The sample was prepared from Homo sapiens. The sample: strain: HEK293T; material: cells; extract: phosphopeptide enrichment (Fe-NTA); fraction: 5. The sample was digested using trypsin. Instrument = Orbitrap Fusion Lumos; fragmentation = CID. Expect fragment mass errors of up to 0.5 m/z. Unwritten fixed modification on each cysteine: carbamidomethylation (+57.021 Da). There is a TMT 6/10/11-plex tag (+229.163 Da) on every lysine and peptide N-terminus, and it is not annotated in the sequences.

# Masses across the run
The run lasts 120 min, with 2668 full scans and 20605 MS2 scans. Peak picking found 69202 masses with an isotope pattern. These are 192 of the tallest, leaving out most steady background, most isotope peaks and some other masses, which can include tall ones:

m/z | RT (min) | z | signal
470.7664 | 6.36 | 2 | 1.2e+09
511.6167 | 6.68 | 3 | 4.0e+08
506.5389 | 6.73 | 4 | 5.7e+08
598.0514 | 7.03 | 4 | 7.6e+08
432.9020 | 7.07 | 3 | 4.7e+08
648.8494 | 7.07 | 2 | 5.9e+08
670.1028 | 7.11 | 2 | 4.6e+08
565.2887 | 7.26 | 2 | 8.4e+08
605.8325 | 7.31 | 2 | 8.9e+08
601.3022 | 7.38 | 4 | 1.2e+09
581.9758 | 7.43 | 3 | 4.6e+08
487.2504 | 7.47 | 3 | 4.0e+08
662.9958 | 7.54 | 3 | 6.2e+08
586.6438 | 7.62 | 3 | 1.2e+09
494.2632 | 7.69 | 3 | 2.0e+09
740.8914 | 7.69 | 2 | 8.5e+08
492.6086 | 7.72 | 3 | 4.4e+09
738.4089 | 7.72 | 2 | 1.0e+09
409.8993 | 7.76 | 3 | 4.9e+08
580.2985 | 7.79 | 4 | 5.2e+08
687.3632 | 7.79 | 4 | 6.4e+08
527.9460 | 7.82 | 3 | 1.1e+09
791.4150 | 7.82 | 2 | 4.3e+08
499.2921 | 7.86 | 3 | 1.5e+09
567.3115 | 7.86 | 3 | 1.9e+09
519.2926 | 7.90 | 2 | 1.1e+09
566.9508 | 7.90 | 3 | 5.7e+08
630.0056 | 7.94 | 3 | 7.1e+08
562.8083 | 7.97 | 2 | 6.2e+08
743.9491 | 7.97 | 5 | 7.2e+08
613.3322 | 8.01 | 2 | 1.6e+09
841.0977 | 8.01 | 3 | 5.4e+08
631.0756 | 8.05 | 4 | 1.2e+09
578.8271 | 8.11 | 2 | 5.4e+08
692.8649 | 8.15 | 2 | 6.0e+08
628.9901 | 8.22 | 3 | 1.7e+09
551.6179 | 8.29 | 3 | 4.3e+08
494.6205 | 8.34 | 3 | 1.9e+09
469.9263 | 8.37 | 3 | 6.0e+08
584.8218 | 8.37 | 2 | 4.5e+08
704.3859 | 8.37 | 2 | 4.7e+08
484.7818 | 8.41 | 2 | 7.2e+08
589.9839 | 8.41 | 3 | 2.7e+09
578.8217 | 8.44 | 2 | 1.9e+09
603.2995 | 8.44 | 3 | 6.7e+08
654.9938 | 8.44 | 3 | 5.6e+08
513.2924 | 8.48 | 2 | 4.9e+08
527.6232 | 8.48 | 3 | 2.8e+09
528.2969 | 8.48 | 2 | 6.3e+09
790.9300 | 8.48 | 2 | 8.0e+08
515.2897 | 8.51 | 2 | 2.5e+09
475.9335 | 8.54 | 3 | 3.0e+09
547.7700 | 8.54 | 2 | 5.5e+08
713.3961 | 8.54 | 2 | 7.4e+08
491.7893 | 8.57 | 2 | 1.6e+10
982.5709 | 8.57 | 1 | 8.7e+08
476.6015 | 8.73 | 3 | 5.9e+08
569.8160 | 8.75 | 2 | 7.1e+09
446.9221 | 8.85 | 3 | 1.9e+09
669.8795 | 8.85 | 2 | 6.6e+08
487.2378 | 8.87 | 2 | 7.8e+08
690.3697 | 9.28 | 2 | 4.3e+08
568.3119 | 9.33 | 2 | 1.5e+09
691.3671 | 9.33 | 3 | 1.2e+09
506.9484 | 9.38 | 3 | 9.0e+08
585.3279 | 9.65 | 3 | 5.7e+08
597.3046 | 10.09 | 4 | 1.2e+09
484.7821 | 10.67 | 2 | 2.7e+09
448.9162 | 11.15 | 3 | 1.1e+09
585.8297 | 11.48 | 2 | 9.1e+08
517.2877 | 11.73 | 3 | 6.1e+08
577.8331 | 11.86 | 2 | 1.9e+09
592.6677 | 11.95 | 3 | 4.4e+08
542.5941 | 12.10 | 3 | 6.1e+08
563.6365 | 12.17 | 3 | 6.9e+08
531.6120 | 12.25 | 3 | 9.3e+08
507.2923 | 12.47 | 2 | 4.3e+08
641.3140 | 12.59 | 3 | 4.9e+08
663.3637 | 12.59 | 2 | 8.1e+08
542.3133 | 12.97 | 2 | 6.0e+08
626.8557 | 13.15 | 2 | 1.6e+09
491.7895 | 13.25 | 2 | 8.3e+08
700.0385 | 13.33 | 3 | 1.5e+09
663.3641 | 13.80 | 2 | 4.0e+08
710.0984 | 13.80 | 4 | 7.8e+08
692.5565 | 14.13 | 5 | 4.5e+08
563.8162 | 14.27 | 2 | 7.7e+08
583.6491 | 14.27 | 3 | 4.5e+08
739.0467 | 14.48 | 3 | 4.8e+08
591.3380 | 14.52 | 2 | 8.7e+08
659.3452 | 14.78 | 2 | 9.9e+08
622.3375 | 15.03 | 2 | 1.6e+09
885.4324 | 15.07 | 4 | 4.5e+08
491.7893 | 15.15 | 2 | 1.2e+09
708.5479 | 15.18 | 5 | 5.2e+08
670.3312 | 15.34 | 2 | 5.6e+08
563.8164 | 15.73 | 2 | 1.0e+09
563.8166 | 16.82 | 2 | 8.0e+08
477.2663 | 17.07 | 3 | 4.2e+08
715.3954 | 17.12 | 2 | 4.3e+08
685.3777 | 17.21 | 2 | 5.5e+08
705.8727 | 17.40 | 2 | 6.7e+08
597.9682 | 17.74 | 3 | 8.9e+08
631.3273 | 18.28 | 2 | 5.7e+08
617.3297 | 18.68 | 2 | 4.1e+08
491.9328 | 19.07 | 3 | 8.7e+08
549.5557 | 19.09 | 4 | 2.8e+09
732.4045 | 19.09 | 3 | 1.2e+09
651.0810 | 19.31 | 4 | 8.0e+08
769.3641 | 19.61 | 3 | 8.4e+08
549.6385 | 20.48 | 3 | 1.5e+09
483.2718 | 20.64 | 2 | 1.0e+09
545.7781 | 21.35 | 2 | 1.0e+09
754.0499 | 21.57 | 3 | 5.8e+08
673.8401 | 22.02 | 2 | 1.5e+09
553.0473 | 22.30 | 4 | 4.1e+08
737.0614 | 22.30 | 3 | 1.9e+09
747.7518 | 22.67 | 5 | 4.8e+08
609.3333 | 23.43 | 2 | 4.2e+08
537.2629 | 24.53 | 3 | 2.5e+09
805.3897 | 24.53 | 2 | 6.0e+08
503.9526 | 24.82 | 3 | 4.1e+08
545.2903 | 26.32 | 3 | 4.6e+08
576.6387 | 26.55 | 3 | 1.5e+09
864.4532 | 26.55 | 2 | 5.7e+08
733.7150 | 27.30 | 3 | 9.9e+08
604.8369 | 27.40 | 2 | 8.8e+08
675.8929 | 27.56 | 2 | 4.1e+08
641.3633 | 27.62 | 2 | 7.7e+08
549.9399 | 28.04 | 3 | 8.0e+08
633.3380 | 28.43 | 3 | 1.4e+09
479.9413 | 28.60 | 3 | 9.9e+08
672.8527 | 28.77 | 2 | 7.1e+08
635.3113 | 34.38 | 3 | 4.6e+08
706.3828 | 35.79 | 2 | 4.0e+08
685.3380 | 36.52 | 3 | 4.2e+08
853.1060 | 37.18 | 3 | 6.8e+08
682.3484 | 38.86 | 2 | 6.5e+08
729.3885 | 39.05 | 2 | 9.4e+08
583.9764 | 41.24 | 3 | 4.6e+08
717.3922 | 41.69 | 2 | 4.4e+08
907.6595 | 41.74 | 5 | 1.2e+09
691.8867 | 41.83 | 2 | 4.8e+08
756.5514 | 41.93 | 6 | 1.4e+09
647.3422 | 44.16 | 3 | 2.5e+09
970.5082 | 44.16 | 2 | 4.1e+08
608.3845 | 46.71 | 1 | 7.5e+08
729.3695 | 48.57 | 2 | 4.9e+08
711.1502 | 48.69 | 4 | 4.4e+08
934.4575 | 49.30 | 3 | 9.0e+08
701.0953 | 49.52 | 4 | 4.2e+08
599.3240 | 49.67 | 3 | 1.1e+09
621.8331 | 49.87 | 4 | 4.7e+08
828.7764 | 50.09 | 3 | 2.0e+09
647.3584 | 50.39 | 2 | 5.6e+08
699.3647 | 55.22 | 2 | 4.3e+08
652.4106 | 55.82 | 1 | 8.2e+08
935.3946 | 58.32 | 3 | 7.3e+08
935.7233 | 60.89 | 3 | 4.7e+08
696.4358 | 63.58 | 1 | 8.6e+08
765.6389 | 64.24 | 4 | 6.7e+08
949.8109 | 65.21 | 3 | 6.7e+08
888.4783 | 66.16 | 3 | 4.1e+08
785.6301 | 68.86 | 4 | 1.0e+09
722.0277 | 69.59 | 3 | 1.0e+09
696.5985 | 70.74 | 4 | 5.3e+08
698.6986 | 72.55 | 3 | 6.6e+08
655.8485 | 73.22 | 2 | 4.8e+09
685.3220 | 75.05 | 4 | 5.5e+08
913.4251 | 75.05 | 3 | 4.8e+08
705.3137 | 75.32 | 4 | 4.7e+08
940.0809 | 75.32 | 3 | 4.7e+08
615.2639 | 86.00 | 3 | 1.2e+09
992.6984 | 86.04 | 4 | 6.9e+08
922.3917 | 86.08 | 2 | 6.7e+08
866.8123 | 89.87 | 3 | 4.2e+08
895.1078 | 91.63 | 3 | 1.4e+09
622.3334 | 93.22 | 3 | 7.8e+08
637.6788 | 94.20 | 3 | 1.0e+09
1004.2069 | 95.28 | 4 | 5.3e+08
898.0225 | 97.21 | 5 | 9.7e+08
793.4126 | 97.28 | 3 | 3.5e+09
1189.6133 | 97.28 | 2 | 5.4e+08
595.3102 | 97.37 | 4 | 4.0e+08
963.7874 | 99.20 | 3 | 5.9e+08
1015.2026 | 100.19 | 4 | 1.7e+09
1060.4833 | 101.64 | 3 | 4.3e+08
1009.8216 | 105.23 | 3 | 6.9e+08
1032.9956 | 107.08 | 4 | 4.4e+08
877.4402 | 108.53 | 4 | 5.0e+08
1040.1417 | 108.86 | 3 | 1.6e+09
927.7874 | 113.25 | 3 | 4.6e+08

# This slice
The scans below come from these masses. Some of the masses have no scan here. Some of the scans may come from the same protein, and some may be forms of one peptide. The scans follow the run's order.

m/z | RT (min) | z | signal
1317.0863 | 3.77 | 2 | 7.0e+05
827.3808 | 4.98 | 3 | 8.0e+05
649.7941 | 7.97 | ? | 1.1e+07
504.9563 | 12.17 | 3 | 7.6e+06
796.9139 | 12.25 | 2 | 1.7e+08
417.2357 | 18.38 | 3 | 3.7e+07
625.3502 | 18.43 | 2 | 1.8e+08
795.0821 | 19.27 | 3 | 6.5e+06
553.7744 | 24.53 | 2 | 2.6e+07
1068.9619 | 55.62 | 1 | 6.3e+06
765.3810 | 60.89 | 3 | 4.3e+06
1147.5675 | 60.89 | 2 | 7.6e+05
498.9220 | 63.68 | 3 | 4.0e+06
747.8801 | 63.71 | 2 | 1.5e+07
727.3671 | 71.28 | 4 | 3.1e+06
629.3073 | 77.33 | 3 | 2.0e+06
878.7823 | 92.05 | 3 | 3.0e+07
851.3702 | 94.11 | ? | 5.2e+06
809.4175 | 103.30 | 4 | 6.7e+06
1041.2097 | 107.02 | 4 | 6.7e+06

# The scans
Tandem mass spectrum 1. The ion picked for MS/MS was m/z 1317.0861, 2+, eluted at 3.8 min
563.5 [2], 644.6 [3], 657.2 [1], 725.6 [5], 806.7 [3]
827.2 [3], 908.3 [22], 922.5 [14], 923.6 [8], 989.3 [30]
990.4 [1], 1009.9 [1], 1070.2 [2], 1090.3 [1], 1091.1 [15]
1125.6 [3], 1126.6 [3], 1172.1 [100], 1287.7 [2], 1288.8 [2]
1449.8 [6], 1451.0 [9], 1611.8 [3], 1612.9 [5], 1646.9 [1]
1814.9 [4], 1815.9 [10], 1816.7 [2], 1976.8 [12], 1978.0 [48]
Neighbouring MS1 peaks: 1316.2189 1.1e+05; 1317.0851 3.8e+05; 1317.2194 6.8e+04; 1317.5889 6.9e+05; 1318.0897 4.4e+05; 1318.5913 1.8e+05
What each peak is: no assignments
Proposed peptides: unidentified

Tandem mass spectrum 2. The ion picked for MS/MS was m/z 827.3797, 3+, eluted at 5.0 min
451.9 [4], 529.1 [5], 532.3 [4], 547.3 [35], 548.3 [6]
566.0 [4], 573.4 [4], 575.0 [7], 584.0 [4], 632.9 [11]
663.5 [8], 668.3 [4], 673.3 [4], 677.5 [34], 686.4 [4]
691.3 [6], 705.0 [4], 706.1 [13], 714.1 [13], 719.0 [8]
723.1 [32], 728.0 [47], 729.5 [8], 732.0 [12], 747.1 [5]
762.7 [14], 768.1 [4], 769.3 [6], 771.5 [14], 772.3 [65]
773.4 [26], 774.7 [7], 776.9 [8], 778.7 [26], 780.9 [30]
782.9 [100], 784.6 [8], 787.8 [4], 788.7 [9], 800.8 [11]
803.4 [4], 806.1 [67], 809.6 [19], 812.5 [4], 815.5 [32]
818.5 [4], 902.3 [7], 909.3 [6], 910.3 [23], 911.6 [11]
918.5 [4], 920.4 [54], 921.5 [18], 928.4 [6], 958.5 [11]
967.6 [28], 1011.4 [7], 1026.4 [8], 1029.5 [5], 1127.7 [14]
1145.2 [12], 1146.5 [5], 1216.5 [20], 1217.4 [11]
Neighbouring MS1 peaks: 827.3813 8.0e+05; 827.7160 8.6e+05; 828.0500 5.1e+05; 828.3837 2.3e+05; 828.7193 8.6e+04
What each peak is: y5 547.3, y7 772.3, y9 1026.4, y11^2 632.9, y15^2 780.9, b3 532.3, b7 920.4, b11 1216.5, b12^2 677.5, b13^2 728.0, b14^2 771.5, b17^2 967.6, y9-H3PO4 928.4, y10-H3PO4 1029.5, b5-NH3 673.3, b7-H2O 902.3, b15-H3PO4^2 806.1, b17-H3PO4^2 918.5, b17-H2O^2 958.5, y5 M+1 548.3, b7 M+1 921.5, b11 M+1 1217.4
Proposed peptides:
- SSQTGTEPGAAHTSS[Phospho]PQPSTSR (95%)
Protein: Activating molecule in BECN1-regulated autophagy protein 1 (AMBRA1, Q9C0C7)

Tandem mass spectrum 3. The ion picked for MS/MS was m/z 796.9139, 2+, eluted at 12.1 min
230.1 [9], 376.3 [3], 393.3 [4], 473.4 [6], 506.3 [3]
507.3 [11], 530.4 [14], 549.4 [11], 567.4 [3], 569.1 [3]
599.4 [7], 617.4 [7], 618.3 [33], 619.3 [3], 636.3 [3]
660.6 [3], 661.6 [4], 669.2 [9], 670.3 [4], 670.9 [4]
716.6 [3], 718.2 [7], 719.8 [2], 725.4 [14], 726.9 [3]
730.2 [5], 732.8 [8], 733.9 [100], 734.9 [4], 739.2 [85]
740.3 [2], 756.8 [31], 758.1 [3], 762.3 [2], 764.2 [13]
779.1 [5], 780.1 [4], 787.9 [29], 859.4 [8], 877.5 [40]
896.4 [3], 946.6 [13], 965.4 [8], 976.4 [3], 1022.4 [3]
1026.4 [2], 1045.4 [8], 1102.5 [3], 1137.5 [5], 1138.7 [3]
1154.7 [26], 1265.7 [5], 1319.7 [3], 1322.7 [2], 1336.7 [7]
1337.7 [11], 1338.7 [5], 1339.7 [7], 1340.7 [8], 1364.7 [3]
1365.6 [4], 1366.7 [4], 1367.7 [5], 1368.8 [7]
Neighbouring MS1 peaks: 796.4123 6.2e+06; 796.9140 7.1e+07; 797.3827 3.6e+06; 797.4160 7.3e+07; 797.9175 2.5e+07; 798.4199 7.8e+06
What each peak is: y1 376.3, y2 473.4, y3 530.4, y4 617.4, y6 877.5, b1 393.3, b2 549.4, b5 976.4, y4-H2O 599.4, y5-H2O 762.3, y6-H2O 859.4, y7-H3PO4 946.6, y7-H2O 1026.4, b3-H3PO4 618.3, b6-H3PO4 965.4, b6-H2O 1045.4, b7-H3PO4 1022.4, precursor-H2O^2 787.9, b3-H3PO4 M+1 619.3
Proposed peptides:
- YRS[Phospho]PYSGPK (75%)
- YRSPYS[Phospho]GPK (25%)
The fragments leave the site open.
Protein: RNA-binding protein 39 (RBM39, Q14498)

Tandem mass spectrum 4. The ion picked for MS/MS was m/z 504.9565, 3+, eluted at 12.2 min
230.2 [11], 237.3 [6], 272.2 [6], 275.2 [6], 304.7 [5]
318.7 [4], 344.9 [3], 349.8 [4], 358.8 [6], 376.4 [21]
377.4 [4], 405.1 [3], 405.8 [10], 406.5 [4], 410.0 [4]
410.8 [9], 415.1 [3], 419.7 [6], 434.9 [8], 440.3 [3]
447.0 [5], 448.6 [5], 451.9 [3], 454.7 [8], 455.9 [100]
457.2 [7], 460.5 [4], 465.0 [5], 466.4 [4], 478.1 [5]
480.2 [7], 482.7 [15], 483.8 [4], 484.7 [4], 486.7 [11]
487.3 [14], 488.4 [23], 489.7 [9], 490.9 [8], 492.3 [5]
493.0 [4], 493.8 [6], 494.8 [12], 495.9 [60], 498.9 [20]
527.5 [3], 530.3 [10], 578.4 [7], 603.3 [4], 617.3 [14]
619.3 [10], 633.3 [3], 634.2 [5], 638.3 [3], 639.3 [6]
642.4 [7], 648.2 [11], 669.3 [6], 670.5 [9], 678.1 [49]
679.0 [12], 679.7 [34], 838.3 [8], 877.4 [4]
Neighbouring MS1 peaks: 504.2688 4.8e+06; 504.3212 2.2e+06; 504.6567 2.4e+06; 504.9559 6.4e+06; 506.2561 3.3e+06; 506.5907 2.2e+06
What each peak is: y1 376.4, y3 530.3, y4 617.3, y6 877.4, y7^2 482.7, b6^2 492.3, b3-NH3 619.3, precursor-H2O^3 498.9, y1 M+1 377.4
Proposed peptides:
- YRSPYSGPK (90%)
Protein: RNA-binding protein 39 (RBM39, Q14498)

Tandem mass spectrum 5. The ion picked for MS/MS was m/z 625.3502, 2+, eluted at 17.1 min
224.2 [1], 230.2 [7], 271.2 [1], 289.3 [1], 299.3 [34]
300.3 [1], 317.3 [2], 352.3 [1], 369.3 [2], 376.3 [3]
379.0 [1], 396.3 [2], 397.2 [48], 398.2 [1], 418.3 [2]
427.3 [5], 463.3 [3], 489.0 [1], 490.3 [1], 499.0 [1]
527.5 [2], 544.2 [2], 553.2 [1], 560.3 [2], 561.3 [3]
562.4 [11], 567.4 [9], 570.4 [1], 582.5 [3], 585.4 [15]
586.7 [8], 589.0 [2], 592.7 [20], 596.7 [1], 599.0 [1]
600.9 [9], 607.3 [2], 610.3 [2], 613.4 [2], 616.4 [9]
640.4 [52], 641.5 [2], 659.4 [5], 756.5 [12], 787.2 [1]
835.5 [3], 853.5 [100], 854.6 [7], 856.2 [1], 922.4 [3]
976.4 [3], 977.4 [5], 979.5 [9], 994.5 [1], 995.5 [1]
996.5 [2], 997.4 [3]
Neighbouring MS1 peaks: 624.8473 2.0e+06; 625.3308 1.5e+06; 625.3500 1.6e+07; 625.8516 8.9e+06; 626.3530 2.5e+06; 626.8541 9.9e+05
What each peak is: y1 376.3, y2 463.3, y3 562.4, y4 659.4, y5 756.5, y6 853.5, y6^2 427.3, b1 397.2, y6-H2O 835.5, b2-H3PO4 396.3, a1 369.3, precursor-H2O^2 616.4, b1 M+1 398.2, y6 M+1 854.6
Proposed peptides:
- S[Phospho]PPPVSK (99%)
Protein: Serine/arginine-rich splicing factor 2 (SRSF2, Q01130) (or a close relative)

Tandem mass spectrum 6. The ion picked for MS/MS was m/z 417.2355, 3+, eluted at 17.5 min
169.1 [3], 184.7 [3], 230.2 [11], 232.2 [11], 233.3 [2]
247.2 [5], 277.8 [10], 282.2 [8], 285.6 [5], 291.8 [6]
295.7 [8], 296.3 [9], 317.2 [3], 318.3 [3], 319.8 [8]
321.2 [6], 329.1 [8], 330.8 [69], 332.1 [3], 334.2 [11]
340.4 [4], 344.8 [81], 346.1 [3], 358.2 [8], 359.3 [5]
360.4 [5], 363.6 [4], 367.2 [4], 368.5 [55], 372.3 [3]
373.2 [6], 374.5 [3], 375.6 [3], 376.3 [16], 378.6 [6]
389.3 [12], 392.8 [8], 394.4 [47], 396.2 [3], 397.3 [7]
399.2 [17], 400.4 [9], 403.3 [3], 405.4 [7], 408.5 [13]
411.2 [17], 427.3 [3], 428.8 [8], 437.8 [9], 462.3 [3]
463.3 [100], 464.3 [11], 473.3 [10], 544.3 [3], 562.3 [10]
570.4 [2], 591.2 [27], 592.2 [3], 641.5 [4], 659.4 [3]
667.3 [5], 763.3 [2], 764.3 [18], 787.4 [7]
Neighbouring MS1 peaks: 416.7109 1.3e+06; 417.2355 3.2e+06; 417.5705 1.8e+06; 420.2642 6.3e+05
The same neutral mass as scan 5, in a different charge state and at about the same time. Shared peaks include scan 5's y1, y2, y3, y4 and y6^2.
What each peak is: y1 376.3, y2 463.3, y2^2 232.2, y3 562.3, y4 659.4, y6^2 427.3, b3 591.2, b4^2 344.8, b5 787.4, b5^2 394.4, b6^2 437.8, b2-H3PO4 396.2, precursor-H2O^3 411.2, y2 M+1 464.3, b3 M+1 592.2
Proposed peptides:
- S[Phospho]PPPVSK (99%)
Protein: Serine/arginine-rich splicing factor 2 (SRSF2, Q01130) (or a close relative)

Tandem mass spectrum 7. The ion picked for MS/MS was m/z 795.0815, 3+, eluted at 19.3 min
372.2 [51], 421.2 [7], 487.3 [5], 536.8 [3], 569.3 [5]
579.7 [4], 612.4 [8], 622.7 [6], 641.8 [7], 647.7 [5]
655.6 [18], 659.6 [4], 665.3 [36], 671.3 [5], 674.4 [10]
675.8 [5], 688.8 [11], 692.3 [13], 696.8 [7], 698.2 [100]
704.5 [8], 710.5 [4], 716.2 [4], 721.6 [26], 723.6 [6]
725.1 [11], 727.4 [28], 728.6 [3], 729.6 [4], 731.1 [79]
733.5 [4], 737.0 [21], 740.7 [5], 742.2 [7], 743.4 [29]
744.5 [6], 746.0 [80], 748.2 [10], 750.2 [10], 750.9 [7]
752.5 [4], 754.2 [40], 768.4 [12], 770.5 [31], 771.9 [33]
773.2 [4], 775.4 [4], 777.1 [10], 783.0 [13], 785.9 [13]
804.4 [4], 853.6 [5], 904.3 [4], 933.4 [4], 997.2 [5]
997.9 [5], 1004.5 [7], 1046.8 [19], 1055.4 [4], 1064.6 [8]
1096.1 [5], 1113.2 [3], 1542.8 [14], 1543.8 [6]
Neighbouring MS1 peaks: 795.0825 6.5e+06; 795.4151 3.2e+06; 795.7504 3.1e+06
What each peak is: y9 904.3, y12^2 723.6, y13 1542.8, y13^2 771.9, b2 674.4, b9^2 853.6, b11^3 655.6, b13^2 1046.8, b13^3 698.2, b14^2 1096.1, b14^3 731.1, b3-H3PO4 743.4, b3-H3PO4^2 372.2, b9-H3PO4^2 804.4, b13-H3PO4^2 997.9, b3-H3PO4 M+1 744.5, y13 M+1 1543.8
Proposed peptides:
- SKS[Phospho]PPKSPEEEGAVSS (90%)
- S[Phospho]KSPPKSPEEEGAVSS (5%)
The fragments leave the site open.
Protein: Serine/arginine-rich splicing factor 2 (SRSF2, Q01130)

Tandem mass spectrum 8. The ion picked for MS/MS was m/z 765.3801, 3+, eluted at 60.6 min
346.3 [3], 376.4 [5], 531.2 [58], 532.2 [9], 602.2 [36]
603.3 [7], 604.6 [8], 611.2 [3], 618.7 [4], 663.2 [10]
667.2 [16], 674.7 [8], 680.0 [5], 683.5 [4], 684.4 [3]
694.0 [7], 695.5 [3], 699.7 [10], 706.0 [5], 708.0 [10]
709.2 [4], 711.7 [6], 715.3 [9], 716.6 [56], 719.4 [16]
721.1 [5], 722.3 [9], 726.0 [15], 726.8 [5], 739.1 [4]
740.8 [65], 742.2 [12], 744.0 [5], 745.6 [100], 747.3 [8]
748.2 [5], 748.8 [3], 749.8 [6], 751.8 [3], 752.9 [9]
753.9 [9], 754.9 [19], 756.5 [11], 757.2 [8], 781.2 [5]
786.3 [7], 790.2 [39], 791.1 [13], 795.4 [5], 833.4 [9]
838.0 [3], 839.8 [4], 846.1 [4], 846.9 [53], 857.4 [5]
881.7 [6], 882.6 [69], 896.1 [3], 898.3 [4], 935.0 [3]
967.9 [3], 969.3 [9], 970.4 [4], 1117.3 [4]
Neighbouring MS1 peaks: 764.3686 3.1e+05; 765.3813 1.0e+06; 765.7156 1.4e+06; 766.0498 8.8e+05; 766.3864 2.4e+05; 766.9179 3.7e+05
What each peak is: y5 531.2, y6 602.2, y7 715.3, y8 786.3, y9 857.4, y15^2 663.2, b8 898.3, b9 969.3, b12^2 604.6, b15^2 719.4, b16^2 754.9, b17^2 790.2, b18^2 846.9, b19^2 882.6, b6-H2O 722.3, b16-H2O^2 745.6, y5 M+1 532.2, y6 M+1 603.3, b9 M+1 970.4
Proposed peptides:
- SGAS[Phospho]GASAAPAASAAAALAPSATR (40%)
- SGASGAS[Phospho]AAPAASAAAALAPSATR (30%)
- S[Phospho]GASGASAAPAASAAAALAPSATR (10%)
- something unlisted (20%)
The fragments leave the site open.
Protein: Centromere protein V (CENPV, Q7Z7K6)

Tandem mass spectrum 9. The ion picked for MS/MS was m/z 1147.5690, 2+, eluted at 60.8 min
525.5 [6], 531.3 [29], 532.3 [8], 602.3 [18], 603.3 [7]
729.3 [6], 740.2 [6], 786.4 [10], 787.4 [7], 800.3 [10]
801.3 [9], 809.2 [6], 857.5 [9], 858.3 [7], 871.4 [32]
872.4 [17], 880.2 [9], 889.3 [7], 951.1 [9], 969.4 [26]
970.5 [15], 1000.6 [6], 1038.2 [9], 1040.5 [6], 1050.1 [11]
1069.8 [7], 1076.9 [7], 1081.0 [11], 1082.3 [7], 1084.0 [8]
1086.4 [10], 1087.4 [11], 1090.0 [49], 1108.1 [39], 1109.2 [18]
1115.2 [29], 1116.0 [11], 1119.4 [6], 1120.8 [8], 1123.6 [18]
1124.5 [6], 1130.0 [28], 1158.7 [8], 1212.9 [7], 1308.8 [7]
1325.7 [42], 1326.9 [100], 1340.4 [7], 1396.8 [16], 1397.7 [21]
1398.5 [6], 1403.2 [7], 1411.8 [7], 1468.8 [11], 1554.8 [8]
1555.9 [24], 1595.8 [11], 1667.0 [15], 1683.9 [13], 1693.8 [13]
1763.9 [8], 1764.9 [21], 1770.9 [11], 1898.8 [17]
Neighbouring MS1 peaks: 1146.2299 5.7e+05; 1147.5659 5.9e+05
What each peak is: y5 531.3, y6 602.3, y8 786.4, y9 857.5, y15 1325.7, y16 1396.8, y18 1554.8, b6 740.2, b9 969.4, b19 1763.9, y15-NH3 1308.8, b7-H3PO4 729.3, b7-H2O 809.2, b8-H3PO4 800.3, b8-H2O 880.2, b9-H3PO4 871.4, b11-H2O 1119.4, y5 M+1 532.3, y6 M+1 603.3, b9-H3PO4 M+1 872.4, b9 M+1 970.5
Proposed peptides:
- SGAS[Phospho]GASAAPAASAAAALAPSATR (45%)
- S[Phospho]GASGASAAPAASAAAALAPSATR (40%)
- something unlisted (15%)
The fragments leave the site open.
Protein: Centromere protein V (CENPV, Q7Z7K6)

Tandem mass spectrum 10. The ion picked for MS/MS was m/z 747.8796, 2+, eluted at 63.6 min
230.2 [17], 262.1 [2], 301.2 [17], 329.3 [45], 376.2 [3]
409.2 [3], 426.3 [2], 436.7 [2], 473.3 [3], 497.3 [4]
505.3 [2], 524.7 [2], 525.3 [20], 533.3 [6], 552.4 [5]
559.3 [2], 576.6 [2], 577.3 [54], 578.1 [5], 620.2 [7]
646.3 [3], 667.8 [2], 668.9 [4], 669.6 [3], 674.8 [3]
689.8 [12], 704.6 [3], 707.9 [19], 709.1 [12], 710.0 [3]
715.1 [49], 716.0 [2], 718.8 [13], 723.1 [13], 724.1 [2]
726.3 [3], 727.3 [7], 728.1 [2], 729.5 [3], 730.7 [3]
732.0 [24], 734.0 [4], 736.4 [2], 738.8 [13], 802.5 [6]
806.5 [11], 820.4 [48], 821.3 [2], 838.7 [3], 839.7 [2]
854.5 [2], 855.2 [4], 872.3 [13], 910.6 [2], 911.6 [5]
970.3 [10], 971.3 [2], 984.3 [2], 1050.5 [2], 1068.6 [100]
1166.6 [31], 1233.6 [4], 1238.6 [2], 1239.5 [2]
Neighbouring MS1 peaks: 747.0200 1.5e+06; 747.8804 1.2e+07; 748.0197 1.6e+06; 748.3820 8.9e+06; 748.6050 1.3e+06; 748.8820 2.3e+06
What each peak is: y2 262.1, y3 409.2, y5 577.3, y8 970.3, y10 1166.6, b1 329.3, b2 426.3, b3 525.3, b9 1233.6, y5-H2O 559.3, y6-H3PO4 646.3, y6-H2O 726.3, y6-NH3 727.3, y7-H2O 855.2, y8-H3PO4 872.3, y8-H3PO4^2 436.7, y10-H3PO4 1068.6, b6-H3PO4 820.4, a1 301.2, a3 497.3, precursor-H2O^2 738.8, y5 M+1 578.1, b6-H3PO4 M+1 821.3
Proposed peptides:
- VPVPES[Phospho]PAFSR (99%)
Protein: Killer cell lectin-like receptor subfamily G member 2 (KLRG2, A4D1S0)

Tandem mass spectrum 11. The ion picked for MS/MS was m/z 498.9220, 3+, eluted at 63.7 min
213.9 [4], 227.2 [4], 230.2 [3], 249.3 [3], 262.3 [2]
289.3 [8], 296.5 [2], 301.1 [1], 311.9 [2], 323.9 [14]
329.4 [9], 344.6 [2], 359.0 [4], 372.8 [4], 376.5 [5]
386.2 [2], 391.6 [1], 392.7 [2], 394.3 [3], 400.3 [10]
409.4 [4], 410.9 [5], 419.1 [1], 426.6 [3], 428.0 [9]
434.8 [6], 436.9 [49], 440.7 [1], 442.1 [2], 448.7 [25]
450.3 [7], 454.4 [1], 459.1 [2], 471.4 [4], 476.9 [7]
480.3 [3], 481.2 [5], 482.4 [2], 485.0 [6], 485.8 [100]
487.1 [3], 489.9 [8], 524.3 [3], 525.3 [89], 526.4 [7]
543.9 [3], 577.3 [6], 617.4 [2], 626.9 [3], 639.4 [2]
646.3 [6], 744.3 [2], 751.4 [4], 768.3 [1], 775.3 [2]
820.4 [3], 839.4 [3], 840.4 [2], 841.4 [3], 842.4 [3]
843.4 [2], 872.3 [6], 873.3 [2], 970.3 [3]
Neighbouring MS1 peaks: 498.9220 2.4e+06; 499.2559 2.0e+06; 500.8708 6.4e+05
The same neutral mass as scan 10, at another charge and at about the same time. Shared peaks include scan 10's b1, b3, y3, y5 and y8.
What each peak is: y3 409.4, y4 480.3, y5 577.3, y5^2 289.3, y6 744.3, y6^2 372.8, y8 970.3, y8^2 485.8, b1 329.4, b3 525.3, b5 751.4, b8^2 543.9, b9^2 617.4, y6-H3PO4 646.3, y6-H3PO4^2 323.9, b6-H3PO4^2 410.9, y8-H3PO4^2 or y7^2 436.9, b3 M+1 526.4
Proposed peptides:
- VPVPES[Phospho]PAFSR (99%)
Protein: Killer cell lectin-like receptor subfamily G member 2 (KLRG2, A4D1S0)

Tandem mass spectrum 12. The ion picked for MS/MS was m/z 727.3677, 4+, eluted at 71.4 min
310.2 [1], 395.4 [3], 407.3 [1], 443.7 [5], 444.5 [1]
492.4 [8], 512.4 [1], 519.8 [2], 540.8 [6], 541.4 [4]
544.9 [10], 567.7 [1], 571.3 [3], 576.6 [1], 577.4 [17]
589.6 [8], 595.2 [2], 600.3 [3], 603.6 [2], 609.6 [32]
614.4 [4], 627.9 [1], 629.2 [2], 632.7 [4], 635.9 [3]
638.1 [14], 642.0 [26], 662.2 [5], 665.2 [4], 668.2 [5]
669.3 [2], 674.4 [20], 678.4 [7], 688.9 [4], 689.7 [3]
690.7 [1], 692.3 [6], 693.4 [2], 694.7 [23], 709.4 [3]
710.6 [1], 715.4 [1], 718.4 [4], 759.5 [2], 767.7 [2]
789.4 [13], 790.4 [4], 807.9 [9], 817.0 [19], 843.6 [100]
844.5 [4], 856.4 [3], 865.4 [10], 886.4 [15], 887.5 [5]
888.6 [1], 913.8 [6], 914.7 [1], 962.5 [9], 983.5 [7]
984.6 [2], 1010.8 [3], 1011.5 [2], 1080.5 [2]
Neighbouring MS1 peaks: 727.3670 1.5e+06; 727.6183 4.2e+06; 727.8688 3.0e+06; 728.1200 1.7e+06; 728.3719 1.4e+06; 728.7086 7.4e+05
What each peak is: y6 692.3, y7 789.4, y8 886.4, y8^2 443.7, y9 983.5, y9^2 492.4, y10 1080.5, y10^2 540.8, y12^2 638.1, b11^2 817.0, b12^2 865.4, b14^2 962.5, b14^3 642.0, b7-H3PO4^2 519.8, b11-H3PO4^2 767.7, b11-H2O^2 807.9, y5-H2O or b12^3 577.4, b13^3 or b14-H3PO4^3 609.6, y6-H2O or b15^3 674.4, y6 M+1 693.4, y7 M+1 790.4, y8 M+1 887.5, y9 M+1 984.6
Proposed peptides:
- RLS[Phospho]SSES[Phospho]PQRDPPPPPPPPPLLR (25%)
- RLSSS[Phospho]ES[Phospho]PQRDPPPPPPPPPLLR (25%)
- RLSS[Phospho]SES[Phospho]PQRDPPPPPPPPPLLR (25%)
- RLS[Phospho]SS[Phospho]ESPQRDPPPPPPPPPLLR (5%)
- something unlisted (20%)
The fragments leave the site open.
Protein: Testis-specific Y-encoded-like protein 2 (TSPYL2, Q9H2G4)

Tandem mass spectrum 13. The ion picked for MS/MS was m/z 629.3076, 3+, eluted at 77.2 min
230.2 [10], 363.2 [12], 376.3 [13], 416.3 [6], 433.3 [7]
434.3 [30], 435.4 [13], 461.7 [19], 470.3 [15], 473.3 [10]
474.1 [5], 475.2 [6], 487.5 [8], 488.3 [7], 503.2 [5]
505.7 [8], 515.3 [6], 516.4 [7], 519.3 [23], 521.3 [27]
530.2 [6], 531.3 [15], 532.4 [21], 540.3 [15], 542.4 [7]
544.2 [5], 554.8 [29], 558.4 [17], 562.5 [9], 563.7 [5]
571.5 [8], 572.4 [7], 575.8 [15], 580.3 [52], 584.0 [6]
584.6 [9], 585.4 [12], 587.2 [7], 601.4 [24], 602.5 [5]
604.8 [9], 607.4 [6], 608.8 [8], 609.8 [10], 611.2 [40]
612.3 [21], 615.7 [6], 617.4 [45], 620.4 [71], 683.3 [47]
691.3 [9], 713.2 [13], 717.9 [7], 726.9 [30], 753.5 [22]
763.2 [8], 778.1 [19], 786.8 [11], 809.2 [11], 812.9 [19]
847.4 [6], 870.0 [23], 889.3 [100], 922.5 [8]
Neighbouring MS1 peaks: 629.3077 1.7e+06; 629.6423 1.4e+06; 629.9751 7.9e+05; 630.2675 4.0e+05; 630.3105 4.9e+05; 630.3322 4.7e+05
What each peak is: y3 363.2, y4 434.3, y5 521.3, y6 620.4, y7 691.3, b5 809.2, b6 922.5, b8^2 554.8, b11^2 683.3, b12^2 726.9, b14^2 812.9, y5-H2O 503.2, b8-H3PO4^2 505.7, b13-H2O^2 753.5
Proposed peptides:
- S[Phospho]PSDLLDASAVSATSR (65%)
- SPS[Phospho]DLLDASAVSATSR (35%)
The fragments leave the site open.
Protein: Syntaxin-10 (STX10, O60499)

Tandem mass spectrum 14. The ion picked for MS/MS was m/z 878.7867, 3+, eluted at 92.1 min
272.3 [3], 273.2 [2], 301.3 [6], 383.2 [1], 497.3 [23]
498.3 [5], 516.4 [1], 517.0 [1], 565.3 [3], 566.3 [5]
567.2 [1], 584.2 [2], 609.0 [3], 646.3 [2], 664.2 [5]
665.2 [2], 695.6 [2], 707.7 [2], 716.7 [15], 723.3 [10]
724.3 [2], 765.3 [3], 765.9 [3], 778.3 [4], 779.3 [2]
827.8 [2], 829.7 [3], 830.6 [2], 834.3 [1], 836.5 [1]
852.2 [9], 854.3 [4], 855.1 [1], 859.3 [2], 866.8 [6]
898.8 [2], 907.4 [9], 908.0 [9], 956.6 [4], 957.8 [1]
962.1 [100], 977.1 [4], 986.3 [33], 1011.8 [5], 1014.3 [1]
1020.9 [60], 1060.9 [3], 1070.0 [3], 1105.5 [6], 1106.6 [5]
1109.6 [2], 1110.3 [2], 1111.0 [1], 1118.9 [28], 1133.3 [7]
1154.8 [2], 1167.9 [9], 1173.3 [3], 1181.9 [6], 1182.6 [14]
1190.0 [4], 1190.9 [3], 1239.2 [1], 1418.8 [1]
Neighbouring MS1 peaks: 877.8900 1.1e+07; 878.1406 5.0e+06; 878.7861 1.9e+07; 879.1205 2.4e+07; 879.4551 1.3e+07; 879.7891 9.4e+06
What each peak is: y2 272.3, y5 664.2, y9^2 565.3, y13^2 765.3, y16^2 908.0, y17^2 956.6, y18^2 1020.9, y20^2 1118.9, y21^2 1167.9, b1 301.3, b5 723.3, b9 1105.5, b12 1418.8, b17^2 986.3, y5-H3PO4 566.3, y7-H3PO4 778.3, y13-H3PO4^2 716.7, b17-H2O^2 977.1, b20-H3PO4^2 1133.3, y4 or b3 497.3, y5-H3PO4 M+1 567.2, b5 M+1 724.3, b9 M+1 1106.6
Proposed peptides:
- APVPEPGLDLSLSPRPDS[Phospho]PQPR (98%)
Protein: Protein phosphatase 1 regulatory subunit 35 (PPP1R35, Q8TAP8)

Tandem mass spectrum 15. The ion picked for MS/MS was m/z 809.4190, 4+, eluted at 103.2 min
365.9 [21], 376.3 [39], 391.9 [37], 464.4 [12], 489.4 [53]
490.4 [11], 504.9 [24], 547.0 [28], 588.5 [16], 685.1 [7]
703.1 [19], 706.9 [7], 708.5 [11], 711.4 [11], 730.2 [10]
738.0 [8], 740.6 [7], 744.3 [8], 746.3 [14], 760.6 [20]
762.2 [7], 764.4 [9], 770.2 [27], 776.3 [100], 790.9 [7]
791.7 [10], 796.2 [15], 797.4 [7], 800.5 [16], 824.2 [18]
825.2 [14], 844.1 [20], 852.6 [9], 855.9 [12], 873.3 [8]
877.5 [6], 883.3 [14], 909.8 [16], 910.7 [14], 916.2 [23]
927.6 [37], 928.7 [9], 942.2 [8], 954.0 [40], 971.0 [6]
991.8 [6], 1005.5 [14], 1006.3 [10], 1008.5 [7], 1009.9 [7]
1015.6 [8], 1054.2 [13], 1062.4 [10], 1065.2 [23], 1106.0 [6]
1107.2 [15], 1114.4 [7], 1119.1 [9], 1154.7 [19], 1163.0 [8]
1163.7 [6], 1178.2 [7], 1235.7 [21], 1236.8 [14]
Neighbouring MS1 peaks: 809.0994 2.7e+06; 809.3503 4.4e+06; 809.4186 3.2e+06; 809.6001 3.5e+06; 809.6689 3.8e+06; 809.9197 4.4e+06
What each peak is: y1 376.3, y2 489.4, y3 588.5, y6 927.6, y6^2 464.4, y14^2 790.9, b18^2 1062.4, b19^2 1119.1, b20^2 1154.7, y10-H2O 1235.7, b8-H3PO4 1114.4, b20-H3PO4^2 1106.0, y2 M+1 490.4, y6 M+1 928.7
Proposed peptides:
- EEVLSES[Phospho]EAENQQAGAAALAPEIVIK (50%)
- EEVLS[Phospho]ESEAENQQAGAAALAPEIVIK (40%)
The fragments leave the site open.
Protein: Anaphase-promoting complex subunit 4 (ANAPC4, Q9UJX5)

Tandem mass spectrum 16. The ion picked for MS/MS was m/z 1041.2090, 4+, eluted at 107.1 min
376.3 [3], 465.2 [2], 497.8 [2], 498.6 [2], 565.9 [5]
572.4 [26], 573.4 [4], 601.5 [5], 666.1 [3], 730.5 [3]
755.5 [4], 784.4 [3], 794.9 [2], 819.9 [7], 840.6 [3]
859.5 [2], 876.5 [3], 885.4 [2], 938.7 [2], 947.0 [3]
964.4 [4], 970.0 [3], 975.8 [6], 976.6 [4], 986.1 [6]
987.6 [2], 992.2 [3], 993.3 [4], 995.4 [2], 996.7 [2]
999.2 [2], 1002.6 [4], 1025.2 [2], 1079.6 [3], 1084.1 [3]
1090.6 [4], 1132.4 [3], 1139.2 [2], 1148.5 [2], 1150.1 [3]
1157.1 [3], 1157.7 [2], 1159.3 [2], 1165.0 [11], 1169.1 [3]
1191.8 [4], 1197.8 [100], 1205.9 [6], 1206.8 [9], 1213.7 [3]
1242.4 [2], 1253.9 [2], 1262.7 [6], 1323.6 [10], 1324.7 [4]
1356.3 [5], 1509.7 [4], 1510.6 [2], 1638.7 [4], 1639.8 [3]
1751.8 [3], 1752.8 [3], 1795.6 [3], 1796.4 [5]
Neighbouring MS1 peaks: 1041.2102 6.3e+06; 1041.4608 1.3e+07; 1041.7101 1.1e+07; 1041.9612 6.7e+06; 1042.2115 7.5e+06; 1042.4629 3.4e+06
What each peak is: y1 376.3, y3 572.4, y6^2 565.9, y7^2 601.5, y9^2 730.5, y11^2 859.5, y14^2 1084.1, y15^2 1148.5, y17^2 1262.7, b6 964.4, b7 1079.6, b9 1323.6, b10 1509.7, b11 1638.7, b12 1751.8, y17-H3PO4^2 1213.7, b25-H3PO4^3 or b16^2 1165.0, y16-NH3^2 or b25^3 1197.8, y3 M+1 573.4, b9 M+1 1324.7, b10 M+1 1510.6, b11 M+1 1639.8, b12 M+1 1752.8
Proposed peptides:
- VFEMDIDDEWELDES[Phospho]S[Phospho]DEEEEASNKPVK (99%)
Protein: Anaphase-promoting complex subunit 4 (ANAPC4, Q9UJX5)

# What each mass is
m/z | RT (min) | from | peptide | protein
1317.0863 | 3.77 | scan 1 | no label | -
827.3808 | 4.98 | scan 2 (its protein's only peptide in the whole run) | SSQTGTEPGAAHTSS[Phospho]PQPSTSR | AMBRA1 (rests on one peptide)
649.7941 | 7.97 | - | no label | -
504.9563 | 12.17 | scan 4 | YRSPYSGPK | RBM39
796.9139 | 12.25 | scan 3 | YRS[Phospho]PYSGPK (site uncertain) | RBM39
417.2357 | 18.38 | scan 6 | S[Phospho]PPPVSK | SRSF2 (or a close relative)
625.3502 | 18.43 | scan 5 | S[Phospho]PPPVSK | SRSF2 (or a close relative)
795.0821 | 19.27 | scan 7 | SKS[Phospho]PPKSPEEEGAVSS (site uncertain) | SRSF2
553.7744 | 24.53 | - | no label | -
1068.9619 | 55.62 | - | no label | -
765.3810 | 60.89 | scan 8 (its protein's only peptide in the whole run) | SGAS[Phospho]GASAAPAASAAAALAPSATR (site uncertain) | CENPV (rests on one peptide)
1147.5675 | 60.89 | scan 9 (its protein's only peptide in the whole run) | SGAS[Phospho]GASAAPAASAAAALAPSATR (site uncertain) | CENPV (rests on one peptide)
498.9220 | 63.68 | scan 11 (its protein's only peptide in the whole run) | VPVPES[Phospho]PAFSR | KLRG2 (rests on one peptide)
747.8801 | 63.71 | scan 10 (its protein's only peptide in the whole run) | VPVPES[Phospho]PAFSR | KLRG2 (rests on one peptide)
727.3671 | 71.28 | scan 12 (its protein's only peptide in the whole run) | RLS[Phospho]SSES[Phospho]PQRDPPPPPPPPPLLR (site uncertain) | TSPYL2 (rests on one peptide)
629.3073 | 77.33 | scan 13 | S[Phospho]PSDLLDASAVSATSR (site uncertain) | STX10
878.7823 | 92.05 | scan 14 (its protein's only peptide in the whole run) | APVPEPGLDLSLSPRPDS[Phospho]PQPR | PPP1R35 (rests on one peptide)
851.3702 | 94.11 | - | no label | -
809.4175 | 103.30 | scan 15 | EEVLSES[Phospho]EAENQQAGAAALAPEIVIK (site uncertain) | ANAPC4
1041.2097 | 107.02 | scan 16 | VFEMDIDDEWELDES[Phospho]S[Phospho]DEEEEASNKPVK | ANAPC4

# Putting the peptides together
- Scans 5, 6 and 7: 2 peptides of Serine/arginine-rich splicing factor 2 (SRSF2, Q01130). These scans cover residues 191-197 and 206-221 of its 221 residues. 1 of the peptides could also come from a close relative.
- Scans 15 and 16: 2 peptides of Anaphase-promoting complex subunit 4 (ANAPC4, Q9UJX5). These scans cover residues 743-770 and 773-798 of its 808 residues.